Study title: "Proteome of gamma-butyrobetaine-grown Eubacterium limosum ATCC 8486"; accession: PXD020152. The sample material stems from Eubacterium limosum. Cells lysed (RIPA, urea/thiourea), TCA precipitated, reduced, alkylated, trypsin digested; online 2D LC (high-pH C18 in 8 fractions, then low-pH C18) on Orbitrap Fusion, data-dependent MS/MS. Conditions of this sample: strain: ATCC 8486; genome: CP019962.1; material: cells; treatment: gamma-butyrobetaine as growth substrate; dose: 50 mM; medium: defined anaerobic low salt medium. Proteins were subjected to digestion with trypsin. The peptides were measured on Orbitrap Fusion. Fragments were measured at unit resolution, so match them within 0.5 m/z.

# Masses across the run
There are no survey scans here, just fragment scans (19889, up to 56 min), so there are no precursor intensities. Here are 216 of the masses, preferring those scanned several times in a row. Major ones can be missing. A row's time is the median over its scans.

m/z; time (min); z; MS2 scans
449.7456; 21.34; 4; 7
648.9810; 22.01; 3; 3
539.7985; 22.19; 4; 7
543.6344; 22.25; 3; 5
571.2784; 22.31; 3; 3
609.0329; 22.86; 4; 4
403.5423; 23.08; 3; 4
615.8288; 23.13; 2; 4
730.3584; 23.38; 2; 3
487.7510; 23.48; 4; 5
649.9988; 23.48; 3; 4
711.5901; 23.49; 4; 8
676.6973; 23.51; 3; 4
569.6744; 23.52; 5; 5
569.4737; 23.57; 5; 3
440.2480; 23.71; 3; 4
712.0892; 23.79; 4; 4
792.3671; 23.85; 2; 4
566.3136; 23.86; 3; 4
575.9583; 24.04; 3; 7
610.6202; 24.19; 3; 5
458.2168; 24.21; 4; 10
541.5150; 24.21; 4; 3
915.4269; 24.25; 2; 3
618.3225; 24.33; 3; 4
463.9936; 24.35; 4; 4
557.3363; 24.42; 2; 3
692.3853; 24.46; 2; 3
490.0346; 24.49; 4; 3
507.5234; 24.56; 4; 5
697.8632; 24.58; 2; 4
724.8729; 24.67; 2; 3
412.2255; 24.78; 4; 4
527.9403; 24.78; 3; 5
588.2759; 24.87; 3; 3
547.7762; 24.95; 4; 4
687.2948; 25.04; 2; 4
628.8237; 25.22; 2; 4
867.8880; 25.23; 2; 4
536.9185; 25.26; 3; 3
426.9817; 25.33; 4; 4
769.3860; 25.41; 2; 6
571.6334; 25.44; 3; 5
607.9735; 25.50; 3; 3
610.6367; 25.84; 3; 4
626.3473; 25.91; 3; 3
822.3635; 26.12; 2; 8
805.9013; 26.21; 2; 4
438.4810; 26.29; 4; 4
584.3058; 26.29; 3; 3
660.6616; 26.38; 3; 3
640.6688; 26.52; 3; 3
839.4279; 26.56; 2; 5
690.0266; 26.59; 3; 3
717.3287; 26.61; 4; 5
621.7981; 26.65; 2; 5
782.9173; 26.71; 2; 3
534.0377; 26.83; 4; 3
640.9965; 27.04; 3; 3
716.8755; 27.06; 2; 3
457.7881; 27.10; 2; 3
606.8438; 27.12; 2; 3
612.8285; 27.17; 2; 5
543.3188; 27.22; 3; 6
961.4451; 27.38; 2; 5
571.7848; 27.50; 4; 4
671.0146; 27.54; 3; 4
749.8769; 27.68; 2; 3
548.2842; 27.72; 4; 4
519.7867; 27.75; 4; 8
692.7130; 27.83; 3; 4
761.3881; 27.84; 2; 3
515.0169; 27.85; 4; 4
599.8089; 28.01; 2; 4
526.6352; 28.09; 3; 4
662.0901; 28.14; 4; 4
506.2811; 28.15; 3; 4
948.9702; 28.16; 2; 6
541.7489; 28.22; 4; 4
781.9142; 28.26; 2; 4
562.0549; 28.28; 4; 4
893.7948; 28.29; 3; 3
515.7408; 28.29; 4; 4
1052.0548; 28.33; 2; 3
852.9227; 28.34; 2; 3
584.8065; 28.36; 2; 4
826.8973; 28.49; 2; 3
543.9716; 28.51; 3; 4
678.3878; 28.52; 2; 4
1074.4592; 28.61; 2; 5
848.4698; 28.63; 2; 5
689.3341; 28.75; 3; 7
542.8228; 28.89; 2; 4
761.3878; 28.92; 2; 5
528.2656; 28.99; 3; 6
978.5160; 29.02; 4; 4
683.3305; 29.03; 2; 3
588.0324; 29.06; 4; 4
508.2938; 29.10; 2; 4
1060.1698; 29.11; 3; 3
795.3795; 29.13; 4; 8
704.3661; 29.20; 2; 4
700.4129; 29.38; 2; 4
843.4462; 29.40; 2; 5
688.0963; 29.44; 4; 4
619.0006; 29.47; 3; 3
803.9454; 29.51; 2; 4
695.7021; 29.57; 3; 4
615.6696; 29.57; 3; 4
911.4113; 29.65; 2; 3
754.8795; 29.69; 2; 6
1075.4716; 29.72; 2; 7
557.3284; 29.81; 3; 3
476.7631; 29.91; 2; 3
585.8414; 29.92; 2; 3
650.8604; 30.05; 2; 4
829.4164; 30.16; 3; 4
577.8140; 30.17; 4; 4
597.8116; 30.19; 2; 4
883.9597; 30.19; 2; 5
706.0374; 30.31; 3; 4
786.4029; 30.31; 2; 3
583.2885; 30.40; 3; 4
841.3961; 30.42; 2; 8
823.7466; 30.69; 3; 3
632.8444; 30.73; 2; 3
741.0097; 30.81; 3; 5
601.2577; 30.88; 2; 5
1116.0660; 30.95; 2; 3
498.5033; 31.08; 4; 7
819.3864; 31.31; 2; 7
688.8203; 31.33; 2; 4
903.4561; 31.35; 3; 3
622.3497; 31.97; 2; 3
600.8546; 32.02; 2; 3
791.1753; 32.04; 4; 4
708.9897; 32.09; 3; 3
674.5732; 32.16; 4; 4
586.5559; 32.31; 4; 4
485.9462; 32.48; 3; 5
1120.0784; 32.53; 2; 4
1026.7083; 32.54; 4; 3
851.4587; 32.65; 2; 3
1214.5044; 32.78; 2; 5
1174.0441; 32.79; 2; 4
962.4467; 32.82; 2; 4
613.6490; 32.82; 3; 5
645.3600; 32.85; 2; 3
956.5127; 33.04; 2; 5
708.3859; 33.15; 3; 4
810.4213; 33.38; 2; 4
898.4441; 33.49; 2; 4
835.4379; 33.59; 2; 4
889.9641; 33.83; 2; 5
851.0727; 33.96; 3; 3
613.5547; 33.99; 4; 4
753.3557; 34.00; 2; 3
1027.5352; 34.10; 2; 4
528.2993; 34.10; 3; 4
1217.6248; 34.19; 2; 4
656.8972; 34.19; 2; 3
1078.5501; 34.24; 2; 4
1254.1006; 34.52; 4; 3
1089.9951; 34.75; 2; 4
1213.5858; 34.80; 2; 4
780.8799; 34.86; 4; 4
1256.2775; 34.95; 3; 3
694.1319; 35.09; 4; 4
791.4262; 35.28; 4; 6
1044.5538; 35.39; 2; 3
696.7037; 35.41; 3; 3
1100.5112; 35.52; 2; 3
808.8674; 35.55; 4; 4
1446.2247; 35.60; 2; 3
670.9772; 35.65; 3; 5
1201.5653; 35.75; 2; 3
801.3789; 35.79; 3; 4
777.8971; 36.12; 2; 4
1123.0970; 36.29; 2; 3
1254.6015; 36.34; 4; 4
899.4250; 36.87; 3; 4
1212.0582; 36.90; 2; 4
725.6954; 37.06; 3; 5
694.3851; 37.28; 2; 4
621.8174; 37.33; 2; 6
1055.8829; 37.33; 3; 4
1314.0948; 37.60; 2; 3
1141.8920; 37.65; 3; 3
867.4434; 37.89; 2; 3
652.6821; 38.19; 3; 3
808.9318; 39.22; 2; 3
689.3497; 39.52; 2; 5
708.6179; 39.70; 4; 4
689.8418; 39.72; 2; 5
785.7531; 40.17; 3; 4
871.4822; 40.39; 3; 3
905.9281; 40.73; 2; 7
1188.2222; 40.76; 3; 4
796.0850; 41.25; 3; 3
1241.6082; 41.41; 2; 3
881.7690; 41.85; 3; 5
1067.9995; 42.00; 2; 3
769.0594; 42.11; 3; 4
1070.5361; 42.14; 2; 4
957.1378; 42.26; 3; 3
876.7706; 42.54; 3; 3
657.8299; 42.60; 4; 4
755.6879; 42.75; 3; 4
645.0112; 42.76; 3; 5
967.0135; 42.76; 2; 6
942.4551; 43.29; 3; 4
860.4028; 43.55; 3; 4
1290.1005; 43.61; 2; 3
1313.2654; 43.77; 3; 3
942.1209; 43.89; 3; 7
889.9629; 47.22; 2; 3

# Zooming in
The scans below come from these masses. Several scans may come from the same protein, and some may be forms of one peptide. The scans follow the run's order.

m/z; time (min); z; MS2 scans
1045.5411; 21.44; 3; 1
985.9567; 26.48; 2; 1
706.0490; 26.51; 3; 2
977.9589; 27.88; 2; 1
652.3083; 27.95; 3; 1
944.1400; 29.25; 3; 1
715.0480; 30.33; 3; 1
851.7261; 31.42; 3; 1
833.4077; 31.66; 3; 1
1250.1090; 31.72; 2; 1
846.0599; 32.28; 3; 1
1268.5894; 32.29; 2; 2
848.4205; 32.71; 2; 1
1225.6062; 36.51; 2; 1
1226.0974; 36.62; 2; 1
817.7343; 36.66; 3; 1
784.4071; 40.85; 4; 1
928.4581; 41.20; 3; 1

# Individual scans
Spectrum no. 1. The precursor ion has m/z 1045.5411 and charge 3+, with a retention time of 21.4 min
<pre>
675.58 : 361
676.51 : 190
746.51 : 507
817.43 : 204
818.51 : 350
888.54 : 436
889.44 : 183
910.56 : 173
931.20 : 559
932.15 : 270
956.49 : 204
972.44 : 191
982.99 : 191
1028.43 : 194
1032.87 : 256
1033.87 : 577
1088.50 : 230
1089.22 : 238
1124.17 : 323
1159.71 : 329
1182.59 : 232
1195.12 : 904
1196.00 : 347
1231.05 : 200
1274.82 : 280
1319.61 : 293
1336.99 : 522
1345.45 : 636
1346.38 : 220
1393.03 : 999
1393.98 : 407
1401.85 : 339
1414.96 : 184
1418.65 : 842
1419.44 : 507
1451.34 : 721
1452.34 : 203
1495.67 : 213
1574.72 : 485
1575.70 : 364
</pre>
Best match: QIAPNYGFEVEAVGVTNASEVAAAAQTLVSK (prob. 90%)
Ion assignments: y6 (675.58), y6 iso1 (676.51), y7 (746.51), y8 (817.43), y9 (888.54), y9 iso1 (889.44), b18(2+) (931.20), b21(2+) (1088.50), b22(2+) (1124.17), b23(2+) (1159.71), b24(2+) (1195.12), b25(2+) (1231.05), y13 (1274.82), b12 (1319.61), b27(2+) (1345.45), b28(2+) (1401.85), b13 (1418.65), b29(2+) (1451.34), b15 (1574.72), b15 iso1 (1575.70)

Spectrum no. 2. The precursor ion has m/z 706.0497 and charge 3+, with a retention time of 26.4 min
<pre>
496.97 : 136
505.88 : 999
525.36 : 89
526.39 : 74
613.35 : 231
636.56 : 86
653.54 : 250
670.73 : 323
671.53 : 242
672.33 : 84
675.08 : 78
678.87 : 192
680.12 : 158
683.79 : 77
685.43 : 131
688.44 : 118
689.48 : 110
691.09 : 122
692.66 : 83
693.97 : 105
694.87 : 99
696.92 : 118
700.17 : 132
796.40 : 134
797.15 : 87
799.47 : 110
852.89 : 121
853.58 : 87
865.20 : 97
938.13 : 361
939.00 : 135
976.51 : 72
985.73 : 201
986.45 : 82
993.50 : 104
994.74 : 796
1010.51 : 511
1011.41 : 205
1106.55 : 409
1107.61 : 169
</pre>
Best match: KIGILYTTSEPNSVSHLEK (prob. 99%)
Ion assignments: y9(2+) (505.88), b5 (525.36), y5 (613.35), b6 (688.44), b13-18(2+) (693.97), precursor-18(3+) (700.17), y14(2+) or b15(2+) (796.40), y7 (799.47), y15(2+) (852.89), y17(2+) (938.13), b18-18(2+) (976.51), b18(2+) or y18-18(2+) (985.73), y9-17 (993.50), y18(2+) (994.74), y9 (1010.51), y9 iso1 (1011.41), b10 (1106.55), b10 iso1 (1107.61)

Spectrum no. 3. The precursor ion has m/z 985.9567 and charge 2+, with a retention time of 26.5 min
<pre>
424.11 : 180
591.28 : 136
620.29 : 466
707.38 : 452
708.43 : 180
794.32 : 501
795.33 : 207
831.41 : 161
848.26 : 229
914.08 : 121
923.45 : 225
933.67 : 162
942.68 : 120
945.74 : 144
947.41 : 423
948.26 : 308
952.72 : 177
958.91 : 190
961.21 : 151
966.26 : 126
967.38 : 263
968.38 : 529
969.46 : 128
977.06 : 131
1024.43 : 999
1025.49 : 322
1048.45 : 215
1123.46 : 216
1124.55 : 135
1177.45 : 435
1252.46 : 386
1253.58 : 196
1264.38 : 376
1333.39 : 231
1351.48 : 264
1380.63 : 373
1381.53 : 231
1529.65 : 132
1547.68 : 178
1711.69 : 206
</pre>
Best match: ASDM[+15.9949]AVQEVTESSPVYNK (prob. 99%)
Ion assignments: y3 (424.11), b6 (591.28), y5 (620.29), y6 (707.38), y6 iso1 (708.43), y7 (794.32), y7 iso1 (795.33), b8-17 (831.41), b8 (848.26), y8 (923.45), b9 (947.41), b9 iso1 (948.26), precursor-18(2+) (977.06), y9 (1024.43), y9 iso1 (1025.49), b10 (1048.45), y10 (1123.46), y10 iso1 (1124.55), b11 (1177.45), y11 (1252.46), y11 iso1 (1253.58), b12 (1264.38), b13 (1351.48), y12 (1380.63), y12 iso1 (1381.53), b15-18 (1529.65), b15 (1547.68)

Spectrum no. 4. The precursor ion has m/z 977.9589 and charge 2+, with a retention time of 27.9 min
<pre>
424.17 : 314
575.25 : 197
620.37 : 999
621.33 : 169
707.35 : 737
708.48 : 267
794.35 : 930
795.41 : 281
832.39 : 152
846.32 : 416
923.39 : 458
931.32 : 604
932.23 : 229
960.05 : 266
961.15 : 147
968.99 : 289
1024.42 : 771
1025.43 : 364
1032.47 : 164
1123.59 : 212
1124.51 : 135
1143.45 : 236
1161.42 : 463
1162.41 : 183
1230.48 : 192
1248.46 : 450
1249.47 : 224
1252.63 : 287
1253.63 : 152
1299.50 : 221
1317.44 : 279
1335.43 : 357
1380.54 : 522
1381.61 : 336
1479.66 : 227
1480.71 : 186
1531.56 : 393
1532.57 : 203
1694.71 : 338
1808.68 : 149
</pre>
Compared with scan 3, the neutral mass is about 16.00 Da lighter. Recurring here: scan 3's y5, y6, y7, y8, y9, y10, y11 and y12. Shifted by that mass: that scan's b6 to 575.25, b9 to 931.32, b10 to 1032.47, b11 to 1161.42, b12 to 1248.46.
Best match: ASDMAVQEVTESSPVYNK (prob. 99%)
Ion assignments: y3 (424.17), b6 (575.25), y5 (620.37), y5 iso1 (621.33), y6 (707.35), y6 iso1 (708.48), y7 (794.35), y7 iso1 (795.41), b8 or y15-18(2+) (832.39), y8 (923.39), b9 (931.32), b9 iso1 (932.23), precursor-18(2+) (968.99), y9 (1024.42), y9 iso1 (1025.43), b10 (1032.47), y10 (1123.59), y10 iso1 (1124.51), b11-18 (1143.45), b11 (1161.42), b11 iso1 (1162.41), b12-18 (1230.48), b12 (1248.46), b12 iso1 (1249.47), y11 (1252.63), y11 iso1 (1253.63), b13-18 (1317.44), b13 (1335.43), y12 (1380.54), y12 iso1 (1381.61), y13 (1479.66), y13 iso1 (1480.71), b15 (1531.56), b15 iso1 (1532.57), b16 (1694.71), b17 (1808.68)

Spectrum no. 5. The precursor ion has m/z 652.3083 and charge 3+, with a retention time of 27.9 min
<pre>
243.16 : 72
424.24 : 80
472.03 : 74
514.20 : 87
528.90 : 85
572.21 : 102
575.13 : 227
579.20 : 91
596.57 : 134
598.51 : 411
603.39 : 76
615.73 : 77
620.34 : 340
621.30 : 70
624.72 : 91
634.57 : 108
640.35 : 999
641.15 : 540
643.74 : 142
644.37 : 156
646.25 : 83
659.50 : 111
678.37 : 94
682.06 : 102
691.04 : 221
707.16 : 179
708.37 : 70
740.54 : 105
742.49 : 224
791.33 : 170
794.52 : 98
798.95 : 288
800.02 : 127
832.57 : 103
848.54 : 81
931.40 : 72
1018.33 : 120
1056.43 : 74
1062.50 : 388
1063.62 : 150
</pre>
The same neutral mass as scan 4, at another charge and at about the same time. Shared peaks include that scan's b6, b9, y3, y5, y6 and y7.
Best match: ASDMAVQEVTESSPVYNK (prob. 90%)
Ion assignments: y2-18 (243.16), y3 (424.24), b11-18(2+) (572.21), b6 (575.13), y5-17 (603.39), b12-18(2+) (615.73), y5 (620.34), y5 iso1 (621.30), b12(2+) (624.72), b13-18(2+) (659.50), y12-18(2+) (682.06), y12(2+) (691.04), y6 (707.16), y13(2+) (740.54), y7 (794.52), y15-18(2+) or b8 (832.57), b9 (931.40)

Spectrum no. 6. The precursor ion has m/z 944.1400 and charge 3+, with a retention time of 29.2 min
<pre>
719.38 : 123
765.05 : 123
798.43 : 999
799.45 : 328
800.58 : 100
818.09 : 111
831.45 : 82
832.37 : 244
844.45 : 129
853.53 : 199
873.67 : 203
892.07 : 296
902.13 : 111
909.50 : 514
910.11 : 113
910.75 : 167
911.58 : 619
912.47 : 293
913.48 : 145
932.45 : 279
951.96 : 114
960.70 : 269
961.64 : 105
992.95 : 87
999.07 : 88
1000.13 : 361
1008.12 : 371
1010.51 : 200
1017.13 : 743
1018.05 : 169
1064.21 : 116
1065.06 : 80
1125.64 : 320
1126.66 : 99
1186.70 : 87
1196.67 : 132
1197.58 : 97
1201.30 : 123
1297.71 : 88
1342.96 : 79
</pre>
Best match: IVQSM[+15.9949]EKPGDNC[+57.0215]TGTADVLPLEAQIK (prob. 90%)
Ion assignments: y7 (798.43), y7 iso1 (799.45), b15(2+) (818.09), b7 (832.37), b16-18(2+) (844.45), b16(2+) (853.53), y24(3+) (873.67), b17(2+) (910.75), y8 (911.58), b18(2+) (960.70), y19(2+) (1000.13), b19-18(2+) (1008.12), y9 (1010.51), b19(2+) (1017.13), y20(2+) (1064.21), y10 (1125.64), y10 iso1 (1126.66), b22(2+) (1186.70), y11 (1196.67), y11 iso1 (1197.58), y12 (1297.71), b25(2+) (1342.96)

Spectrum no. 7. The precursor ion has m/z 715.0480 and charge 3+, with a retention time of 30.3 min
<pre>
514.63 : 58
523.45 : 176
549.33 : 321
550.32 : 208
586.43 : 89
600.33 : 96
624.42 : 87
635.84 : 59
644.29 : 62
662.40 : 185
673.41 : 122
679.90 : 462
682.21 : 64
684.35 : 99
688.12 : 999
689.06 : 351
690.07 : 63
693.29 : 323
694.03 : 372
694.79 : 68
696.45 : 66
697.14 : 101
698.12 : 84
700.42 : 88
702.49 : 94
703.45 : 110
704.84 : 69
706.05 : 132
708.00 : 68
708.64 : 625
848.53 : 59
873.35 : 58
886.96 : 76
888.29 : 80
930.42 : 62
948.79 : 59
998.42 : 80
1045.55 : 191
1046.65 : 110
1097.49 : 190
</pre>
Best match: KYNLIAGIATPAAM[+15.9949]SAYAATK as its M+1 isotope (prob. 40%)
Ion assignments: b10(2+) (523.45), y11(2+) (549.33), y6 (624.42), b6 (703.45), precursor-18(3+) (708.64), b8 (873.35), b20(2+) or y20-18(2+) (998.42), b10 (1045.55), b10 iso1 (1046.65), y11 (1097.49)

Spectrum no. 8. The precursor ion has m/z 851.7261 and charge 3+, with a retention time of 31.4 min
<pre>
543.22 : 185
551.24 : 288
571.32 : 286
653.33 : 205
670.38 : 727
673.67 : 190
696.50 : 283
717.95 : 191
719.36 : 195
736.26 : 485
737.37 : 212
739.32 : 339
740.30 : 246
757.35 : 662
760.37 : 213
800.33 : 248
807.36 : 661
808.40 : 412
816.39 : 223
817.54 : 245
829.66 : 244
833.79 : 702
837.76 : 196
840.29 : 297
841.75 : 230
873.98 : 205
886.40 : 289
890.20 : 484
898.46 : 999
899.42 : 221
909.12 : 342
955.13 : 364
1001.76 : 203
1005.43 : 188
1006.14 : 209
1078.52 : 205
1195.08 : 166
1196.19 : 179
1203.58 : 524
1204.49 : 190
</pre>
Best match: EGENLTIEFQNAQGDVANADM[+15.9949]AAK as its M+1 isotope (prob. 90%)
Ion assignments: b5 (543.22), y5 (551.24), b12(2+) (673.67), y14(2+) (696.50), y7 (736.26), y7 iso1 (737.37), b7-18 (739.32), b7 (757.35), y15(2+) (760.37), y8 (807.36), y8 iso1 (808.40), y16(2+) (833.79), b8 (886.40), y17(2+) (898.46), b17(2+) (909.12), y18(2+) (955.13), b19(2+) (1001.76), y19(2+) or a9 (1005.43), y11 (1078.52), b23(2+) (1203.58)

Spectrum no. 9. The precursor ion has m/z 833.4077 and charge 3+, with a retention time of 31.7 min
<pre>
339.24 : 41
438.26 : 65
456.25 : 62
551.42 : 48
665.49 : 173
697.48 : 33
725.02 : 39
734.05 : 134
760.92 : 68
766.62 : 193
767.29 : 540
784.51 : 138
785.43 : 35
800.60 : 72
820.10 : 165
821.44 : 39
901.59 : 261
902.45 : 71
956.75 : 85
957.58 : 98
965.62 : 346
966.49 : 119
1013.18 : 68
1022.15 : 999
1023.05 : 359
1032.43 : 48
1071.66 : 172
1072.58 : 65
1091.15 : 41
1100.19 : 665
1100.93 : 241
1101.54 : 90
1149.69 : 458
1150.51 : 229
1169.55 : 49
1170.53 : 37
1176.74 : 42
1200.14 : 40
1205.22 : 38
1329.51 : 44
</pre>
Best match: VTVGVIQYATHPSLDNC[+57.0215]YEGFK (prob. 99%)
Ion assignments: b4-18 (339.24), b5-18 (438.26), b5 (456.25), b6-18 (551.42), y11(2+) (665.49), b7 (697.48), y12(2+) or b14(2+) (734.05), y13(2+) (784.51), y21(3+) (800.60), y14(2+) (820.10), y15(2+) (901.59), y16-18(2+) or y16-17(2+) (956.75), y16(2+) (965.62), y17-18(2+) (1013.18), y17(2+) (1022.15), y18(2+) (1071.66), y19-18(2+) (1091.15), y19(2+) (1100.19), y20(2+) (1149.69), b11 (1169.55), b11 iso1 (1170.53), b21(2+) (1176.74), y21(2+) (1200.14), y11 (1329.51)

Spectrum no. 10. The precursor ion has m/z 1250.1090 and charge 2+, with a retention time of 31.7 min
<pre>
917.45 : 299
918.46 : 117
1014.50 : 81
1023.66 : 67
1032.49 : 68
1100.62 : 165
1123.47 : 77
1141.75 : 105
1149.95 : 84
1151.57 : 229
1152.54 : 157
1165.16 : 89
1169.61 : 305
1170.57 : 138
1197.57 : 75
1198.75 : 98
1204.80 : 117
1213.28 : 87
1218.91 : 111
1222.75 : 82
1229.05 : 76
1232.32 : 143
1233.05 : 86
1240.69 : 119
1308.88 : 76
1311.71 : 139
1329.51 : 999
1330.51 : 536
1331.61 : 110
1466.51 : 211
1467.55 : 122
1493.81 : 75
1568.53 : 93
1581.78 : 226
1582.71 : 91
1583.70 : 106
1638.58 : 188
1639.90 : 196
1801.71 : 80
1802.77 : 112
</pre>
Best match: VTVGVIQYATHPSLDNC[+57.0215]YEGFK as its M+1 isotope (prob. 85%)
Ion assignments: y7 (917.45), y7 iso1 (918.46), b10-18 (1014.50), b11-18 (1151.57), b11 (1169.61), b11 iso1 (1170.57), y10 (1232.32), precursor-18(2+) (1240.69), y11 (1329.51), y11 iso1 (1330.51), y12 (1466.51), y12 iso1 (1467.55), b15 (1581.78), b15 iso1 (1582.71), y14 (1638.58), y15 (1801.71)

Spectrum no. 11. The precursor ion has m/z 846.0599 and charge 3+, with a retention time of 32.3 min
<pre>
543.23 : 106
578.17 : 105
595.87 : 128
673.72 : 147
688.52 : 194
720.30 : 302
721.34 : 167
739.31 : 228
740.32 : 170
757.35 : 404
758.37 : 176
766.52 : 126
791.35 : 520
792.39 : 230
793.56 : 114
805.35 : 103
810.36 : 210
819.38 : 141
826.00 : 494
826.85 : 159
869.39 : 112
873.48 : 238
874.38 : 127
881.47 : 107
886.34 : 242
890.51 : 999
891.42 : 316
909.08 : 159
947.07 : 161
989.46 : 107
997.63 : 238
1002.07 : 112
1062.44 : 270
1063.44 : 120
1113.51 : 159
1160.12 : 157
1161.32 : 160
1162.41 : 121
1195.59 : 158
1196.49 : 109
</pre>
Best match: EGENLTIEFQNAQGDVANADMAAK (prob. 90%)
Ion assignments: b5 (543.23), y12(2+) (595.87), b12(2+) (673.72), y14(2+) (688.52), y7 (720.30), y7 iso1 (721.34), b7-18 (739.31), b7 (757.35), b7 iso1 (758.37), b14(2+) (766.52), y8 (791.35), y8 iso1 (792.39), y16(2+) (826.00), b8-17 (869.39), b16(2+) or y9-17 (873.48), y17-18(2+) (881.47), b8 (886.34), y9 or y17(2+) (890.51), b17(2+) (909.08), y18(2+) (947.07), y19(2+) (997.63), y11 (1062.44), y11 iso1 (1063.44), b22(2+) (1160.12)

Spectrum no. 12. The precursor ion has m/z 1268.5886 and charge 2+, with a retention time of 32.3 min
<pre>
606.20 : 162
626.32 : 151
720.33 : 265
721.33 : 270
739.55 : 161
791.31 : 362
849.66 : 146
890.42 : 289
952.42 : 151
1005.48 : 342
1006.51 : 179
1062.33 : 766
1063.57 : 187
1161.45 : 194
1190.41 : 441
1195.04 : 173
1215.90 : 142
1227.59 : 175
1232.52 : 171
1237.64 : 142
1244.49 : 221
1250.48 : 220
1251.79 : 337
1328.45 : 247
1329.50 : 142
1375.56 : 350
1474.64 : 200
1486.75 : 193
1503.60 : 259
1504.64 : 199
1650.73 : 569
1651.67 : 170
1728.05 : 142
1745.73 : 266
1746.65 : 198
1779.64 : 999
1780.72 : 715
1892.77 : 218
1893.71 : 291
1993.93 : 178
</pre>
The same neutral mass as scan 11, at another charge and at about the same time. Recurring here: that scan's y7, y8 and y11.
Best match: EGENLTIEFQNAQGDVANADMAAK (prob. 99%)
Ion assignments: y6 (606.20), b6-18 (626.32), y7 (720.33), y8 (791.31), y9 (890.42), y10 (1005.48), y10 iso1 (1006.51), y11 (1062.33), b10 (1161.45), y12 (1190.41), y23-18(2+) (1195.04), y13-17 (1244.49), b12-18 (1328.45), y14 (1375.56), b13 (1474.64), y15 (1503.60), y15 iso1 (1504.64), y16 (1650.73), y16 iso1 (1651.67), b16 (1745.73), b16 iso1 (1746.65), y17 (1779.64), y17 iso1 (1780.72), y18 (1892.77), y18 iso1 (1893.71), y19 (1993.93)

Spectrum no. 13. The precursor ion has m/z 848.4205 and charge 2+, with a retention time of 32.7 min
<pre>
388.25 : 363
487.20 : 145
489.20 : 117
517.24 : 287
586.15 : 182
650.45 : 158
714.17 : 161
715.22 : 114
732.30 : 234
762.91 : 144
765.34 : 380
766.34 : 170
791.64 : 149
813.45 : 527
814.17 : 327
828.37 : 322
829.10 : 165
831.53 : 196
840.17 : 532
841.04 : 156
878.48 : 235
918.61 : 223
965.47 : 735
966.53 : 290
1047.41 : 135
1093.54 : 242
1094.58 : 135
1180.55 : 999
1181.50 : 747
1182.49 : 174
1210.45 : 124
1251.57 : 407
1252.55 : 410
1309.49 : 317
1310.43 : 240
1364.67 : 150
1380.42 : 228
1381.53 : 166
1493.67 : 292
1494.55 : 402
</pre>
Best match: NGC[+57.0215]LASQSIDYVALGK (prob. 99%)
Ion assignments: y4 (388.25), y5 (487.20), b6-17 (586.15), y6 (650.45), b7-17 (714.17), y14(2+) (762.91), y7 (765.34), y7 iso1 (766.34), y15(2+) (791.64), precursor-17(2+) (840.17), y8 (878.48), y9 (965.47), y9 iso1 (966.53), y10 (1093.54), y10 iso1 (1094.58), y11 (1180.55), y11 iso1 (1181.50), y12 (1251.57), y13 (1364.67)

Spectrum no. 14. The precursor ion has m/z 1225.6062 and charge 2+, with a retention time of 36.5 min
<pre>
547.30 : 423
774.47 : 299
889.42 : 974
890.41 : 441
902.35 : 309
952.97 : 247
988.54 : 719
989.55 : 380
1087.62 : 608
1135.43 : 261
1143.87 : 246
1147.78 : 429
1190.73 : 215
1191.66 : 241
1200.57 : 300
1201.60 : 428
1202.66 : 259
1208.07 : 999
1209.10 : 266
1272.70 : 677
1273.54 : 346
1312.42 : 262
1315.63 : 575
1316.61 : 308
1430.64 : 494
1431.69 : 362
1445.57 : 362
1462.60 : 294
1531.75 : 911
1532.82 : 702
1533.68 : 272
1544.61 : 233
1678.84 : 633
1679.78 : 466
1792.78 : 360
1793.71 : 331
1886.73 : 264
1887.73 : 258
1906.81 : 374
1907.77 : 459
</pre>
Best match: GVNC[+57.0215]INNFTDNNVVDNLSTVLK (prob. 99%)
Ion assignments: y5 (547.30), y7 (774.47), y8 (889.42), y8 iso1 (890.41), b8-17 (902.35), y9 (988.54), y9 iso1 (989.55), y10 (1087.62), b10 (1135.43), y20(2+) (1147.78), y11 (1201.60), y11 iso1 (1202.66), y12 (1315.63), y12 iso1 (1316.61), y13 (1430.64), y13 iso1 (1431.69), b13-17 (1445.57), b13 (1462.60), y14 (1531.75), y14 iso1 (1532.82), b14-17 (1544.61), y15 (1678.84), y15 iso1 (1679.78), y16 (1792.78), y16 iso1 (1793.71), b17-17 (1886.73), b17-17 iso1 (1887.73), y17 (1906.81), y17 iso1 (1907.77)

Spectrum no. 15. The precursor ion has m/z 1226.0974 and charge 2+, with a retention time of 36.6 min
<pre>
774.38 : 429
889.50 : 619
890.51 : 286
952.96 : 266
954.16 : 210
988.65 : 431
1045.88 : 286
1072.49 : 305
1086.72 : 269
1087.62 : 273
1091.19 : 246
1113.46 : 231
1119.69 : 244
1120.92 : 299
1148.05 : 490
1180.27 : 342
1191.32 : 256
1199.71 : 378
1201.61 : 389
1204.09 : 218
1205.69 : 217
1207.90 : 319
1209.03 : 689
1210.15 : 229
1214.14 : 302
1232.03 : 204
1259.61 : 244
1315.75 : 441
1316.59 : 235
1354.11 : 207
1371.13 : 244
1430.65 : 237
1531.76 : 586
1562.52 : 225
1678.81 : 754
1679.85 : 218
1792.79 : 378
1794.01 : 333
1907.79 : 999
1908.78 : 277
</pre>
Against scan 14, the neutral mass is about 0.98 Da heavier. The peaks in common include scan 14's y9, y10, y11, y12, y13, y14, y15 and y20(2+).
Best match: GVNC[+57.0215]INN[+0.9840]FTDNNVVDNLSTVLK (prob. 60%) or GVNC[+57.0215]IN[+0.9840]NFTDNNVVDNLSTVLK (prob. 35%)
Same sequence; the site is what is uncertain.
Ion assignments for the leading candidate: y7 (774.38), y8 (889.50), y8 iso1 (890.51), y9 (988.65), y10 (1087.62), y19(2+) (1091.19), y20(2+) (1148.05), y11 (1201.61), y12 (1315.75), y12 iso1 (1316.59), y13 (1430.65), y14 (1531.76), b14 (1562.52), y15 (1678.81), y15 iso1 (1679.85), y17 (1907.79), y17 iso1 (1908.78)

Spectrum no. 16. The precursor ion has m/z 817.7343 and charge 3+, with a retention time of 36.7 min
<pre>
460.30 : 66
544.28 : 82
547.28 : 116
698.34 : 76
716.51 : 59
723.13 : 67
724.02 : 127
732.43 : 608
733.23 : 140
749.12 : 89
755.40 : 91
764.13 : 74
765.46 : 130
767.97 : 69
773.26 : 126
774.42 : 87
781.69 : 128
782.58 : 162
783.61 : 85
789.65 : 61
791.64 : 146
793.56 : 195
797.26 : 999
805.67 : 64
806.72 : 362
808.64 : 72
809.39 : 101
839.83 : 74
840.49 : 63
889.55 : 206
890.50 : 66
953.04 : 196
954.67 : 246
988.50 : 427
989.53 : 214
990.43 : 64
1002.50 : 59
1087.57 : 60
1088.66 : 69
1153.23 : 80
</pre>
Best match: GVNC[+57.0215]INN[+0.9840]FTDNNVVDNLSTVLK (prob. 30%) or GVNC[+57.0215]INNFTDN[+0.9840]NVVDNLSTVLK (prob. 30%) or GVNC[+57.0215]INNFTDNN[+0.9840]VVDNLSTVLK (prob. 15%) or GVNC[+57.0215]IN[+0.9840]NFTDNNVVDNLSTVLK (prob. 10%)
Same sequence; the site is what is uncertain.
Ion assignments for the leading candidate: y4 (460.30), b5 or y10(2+) (544.28), y5 (547.28), b13(2+) (732.43), b7 (773.26), y7 (774.42), b14(2+) (781.69), y8 (889.55), y8 iso1 (890.50), b17(2+) (953.04), y17(2+) (954.67), y9 (988.50), y9 iso1 (989.53), y10 (1087.57), b21(2+) (1153.23)

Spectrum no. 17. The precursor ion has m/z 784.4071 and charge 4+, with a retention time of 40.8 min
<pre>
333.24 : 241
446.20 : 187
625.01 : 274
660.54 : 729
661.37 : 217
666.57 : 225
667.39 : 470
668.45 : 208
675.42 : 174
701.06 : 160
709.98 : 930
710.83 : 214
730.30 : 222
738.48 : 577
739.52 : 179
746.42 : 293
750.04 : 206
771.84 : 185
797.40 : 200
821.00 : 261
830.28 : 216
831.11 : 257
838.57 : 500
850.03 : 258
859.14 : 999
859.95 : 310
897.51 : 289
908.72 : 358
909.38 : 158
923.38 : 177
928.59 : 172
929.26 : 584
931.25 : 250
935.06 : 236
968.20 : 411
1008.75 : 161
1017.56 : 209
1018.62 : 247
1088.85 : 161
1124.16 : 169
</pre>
Same neutral mass as scan 1, at another charge, but 19 min later. Recurring here: that scan's b18(2+), b21(2+), b22(2+), y6 and y7.
Best match: QIAPNYGFEVEAVGVTNASEVAAAAQTLVSK (prob. 90%)
Ion assignments: y3 (333.24), y4 (446.20), b12(2+) (660.54), y6 (675.42), b13(2+) (709.98), y15(2+) (730.30), b14(2+) (738.48), y7 (746.42), b16(2+) (838.57), y18-18(2+) (850.03), y18(2+) (859.14), y19(2+) (908.72), b18(2+) (931.25), y21(2+) (1008.75), b21(2+) (1088.85), b22(2+) (1124.16)

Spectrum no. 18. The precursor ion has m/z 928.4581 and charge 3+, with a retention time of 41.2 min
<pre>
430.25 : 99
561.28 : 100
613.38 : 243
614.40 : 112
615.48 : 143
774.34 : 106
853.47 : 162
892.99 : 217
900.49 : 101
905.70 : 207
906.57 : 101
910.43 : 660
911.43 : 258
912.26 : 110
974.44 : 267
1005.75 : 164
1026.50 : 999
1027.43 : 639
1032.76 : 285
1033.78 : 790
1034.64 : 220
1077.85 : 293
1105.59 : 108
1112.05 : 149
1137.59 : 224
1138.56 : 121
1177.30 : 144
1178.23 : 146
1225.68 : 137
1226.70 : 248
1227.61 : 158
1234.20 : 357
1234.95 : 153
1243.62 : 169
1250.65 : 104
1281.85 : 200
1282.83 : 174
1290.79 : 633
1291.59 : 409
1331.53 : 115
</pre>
Best match: SNIVC[+57.0215]AESLSQAASDLNLGEYMLLGK (prob. 90%)
Ion assignments: y4 (430.25), y5 (561.28), b7 (774.34), y7 (853.47), y17(2+) (905.70), y8 (910.43), y8 iso1 (911.43), b9 (974.44), y19(2+) (1005.75), y21(2+) (1105.59), b21(2+) (1112.05), y10 (1137.59), y10 iso1 (1138.56), b23(2+) (1234.20), y23(2+) (1234.95), b12-17 (1243.62), y11 (1250.65), b24-18(2+) (1281.85), b24(2+) (1290.79), b13 (1331.53)

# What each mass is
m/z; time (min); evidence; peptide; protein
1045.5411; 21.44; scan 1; QIAPNYGFEVEAVGVTNASEVAAAAQTLVSK; ABC transporter substrate-binding protein (A0ABT5URK3)
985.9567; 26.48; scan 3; ASDM[+15.9949]AVQEVTESSPVYNK; ABC transporter substrate-binding protein (A0ABT5URK3)
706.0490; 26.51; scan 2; KIGILYTTSEPNSVSHLEK; ABC transporter substrate-binding protein (A0ABT5URK3)
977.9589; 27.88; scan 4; ASDMAVQEVTESSPVYNK; ABC transporter substrate-binding protein (A0ABT5URK3)
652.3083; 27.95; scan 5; ASDMAVQEVTESSPVYNK; ABC transporter substrate-binding protein (A0ABT5URK3)
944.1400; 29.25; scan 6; IVQSM[+15.9949]EKPGDNC[+57.0215]TGTADVLPLEAQIK; ABC transporter substrate-binding protein (A0ABT5URK3)
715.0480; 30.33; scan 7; KYNLIAGIATPAAM[+15.9949]SAYAATK as its M+1 isotope (only a guess); ABC transporter substrate-binding protein (A0ABT5URK3), if the peptide is right
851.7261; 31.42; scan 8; EGENLTIEFQNAQGDVANADM[+15.9949]AAK as its M+1 isotope; ABC transporter substrate-binding protein (A0ABT5URK3)
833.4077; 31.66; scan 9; VTVGVIQYATHPSLDNC[+57.0215]YEGFK; ABC transporter substrate-binding protein (A0ABT5URK3)
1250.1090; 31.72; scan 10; VTVGVIQYATHPSLDNC[+57.0215]YEGFK as its M+1 isotope; ABC transporter substrate-binding protein (A0ABT5URK3)
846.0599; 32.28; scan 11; EGENLTIEFQNAQGDVANADMAAK; ABC transporter substrate-binding protein (A0ABT5URK3)
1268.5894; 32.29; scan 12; EGENLTIEFQNAQGDVANADMAAK; ABC transporter substrate-binding protein (A0ABT5URK3)
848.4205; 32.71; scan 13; NGC[+57.0215]LASQSIDYVALGK; ABC transporter substrate-binding protein (A0ABT5URK3)
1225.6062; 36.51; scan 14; GVNC[+57.0215]INNFTDNNVVDNLSTVLK; ABC transporter substrate-binding protein (A0ABT5URK3)
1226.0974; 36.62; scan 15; GVNC[+57.0215]INN[+0.9840]FTDNNVVDNLSTVLK (site uncertain); ABC transporter substrate-binding protein (A0ABT5URK3)
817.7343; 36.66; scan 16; GVNC[+57.0215]INN[+0.9840]FTDNNVVDNLSTVLK (site uncertain); ABC transporter substrate-binding protein (A0ABT5URK3)
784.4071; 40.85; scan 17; QIAPNYGFEVEAVGVTNASEVAAAAQTLVSK; ABC transporter substrate-binding protein (A0ABT5URK3)
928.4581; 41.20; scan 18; SNIVC[+57.0215]AESLSQAASDLNLGEYMLLGK; rnc

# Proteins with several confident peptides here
- Scans 1, 2, 3, 4, 5, 6, 8, 9, 10, 11, 12, 13, 14, 15, 16 and 17: 8 peptides of ABC transporter substrate-binding protein (PTZ04_09450, A0ABT5URK3). These scans cover residues 38-59, 69-92, 137-162, 173-191, 194-246, 265-280 and 296-313 of its 335 residues. Scan 7 may belong here too.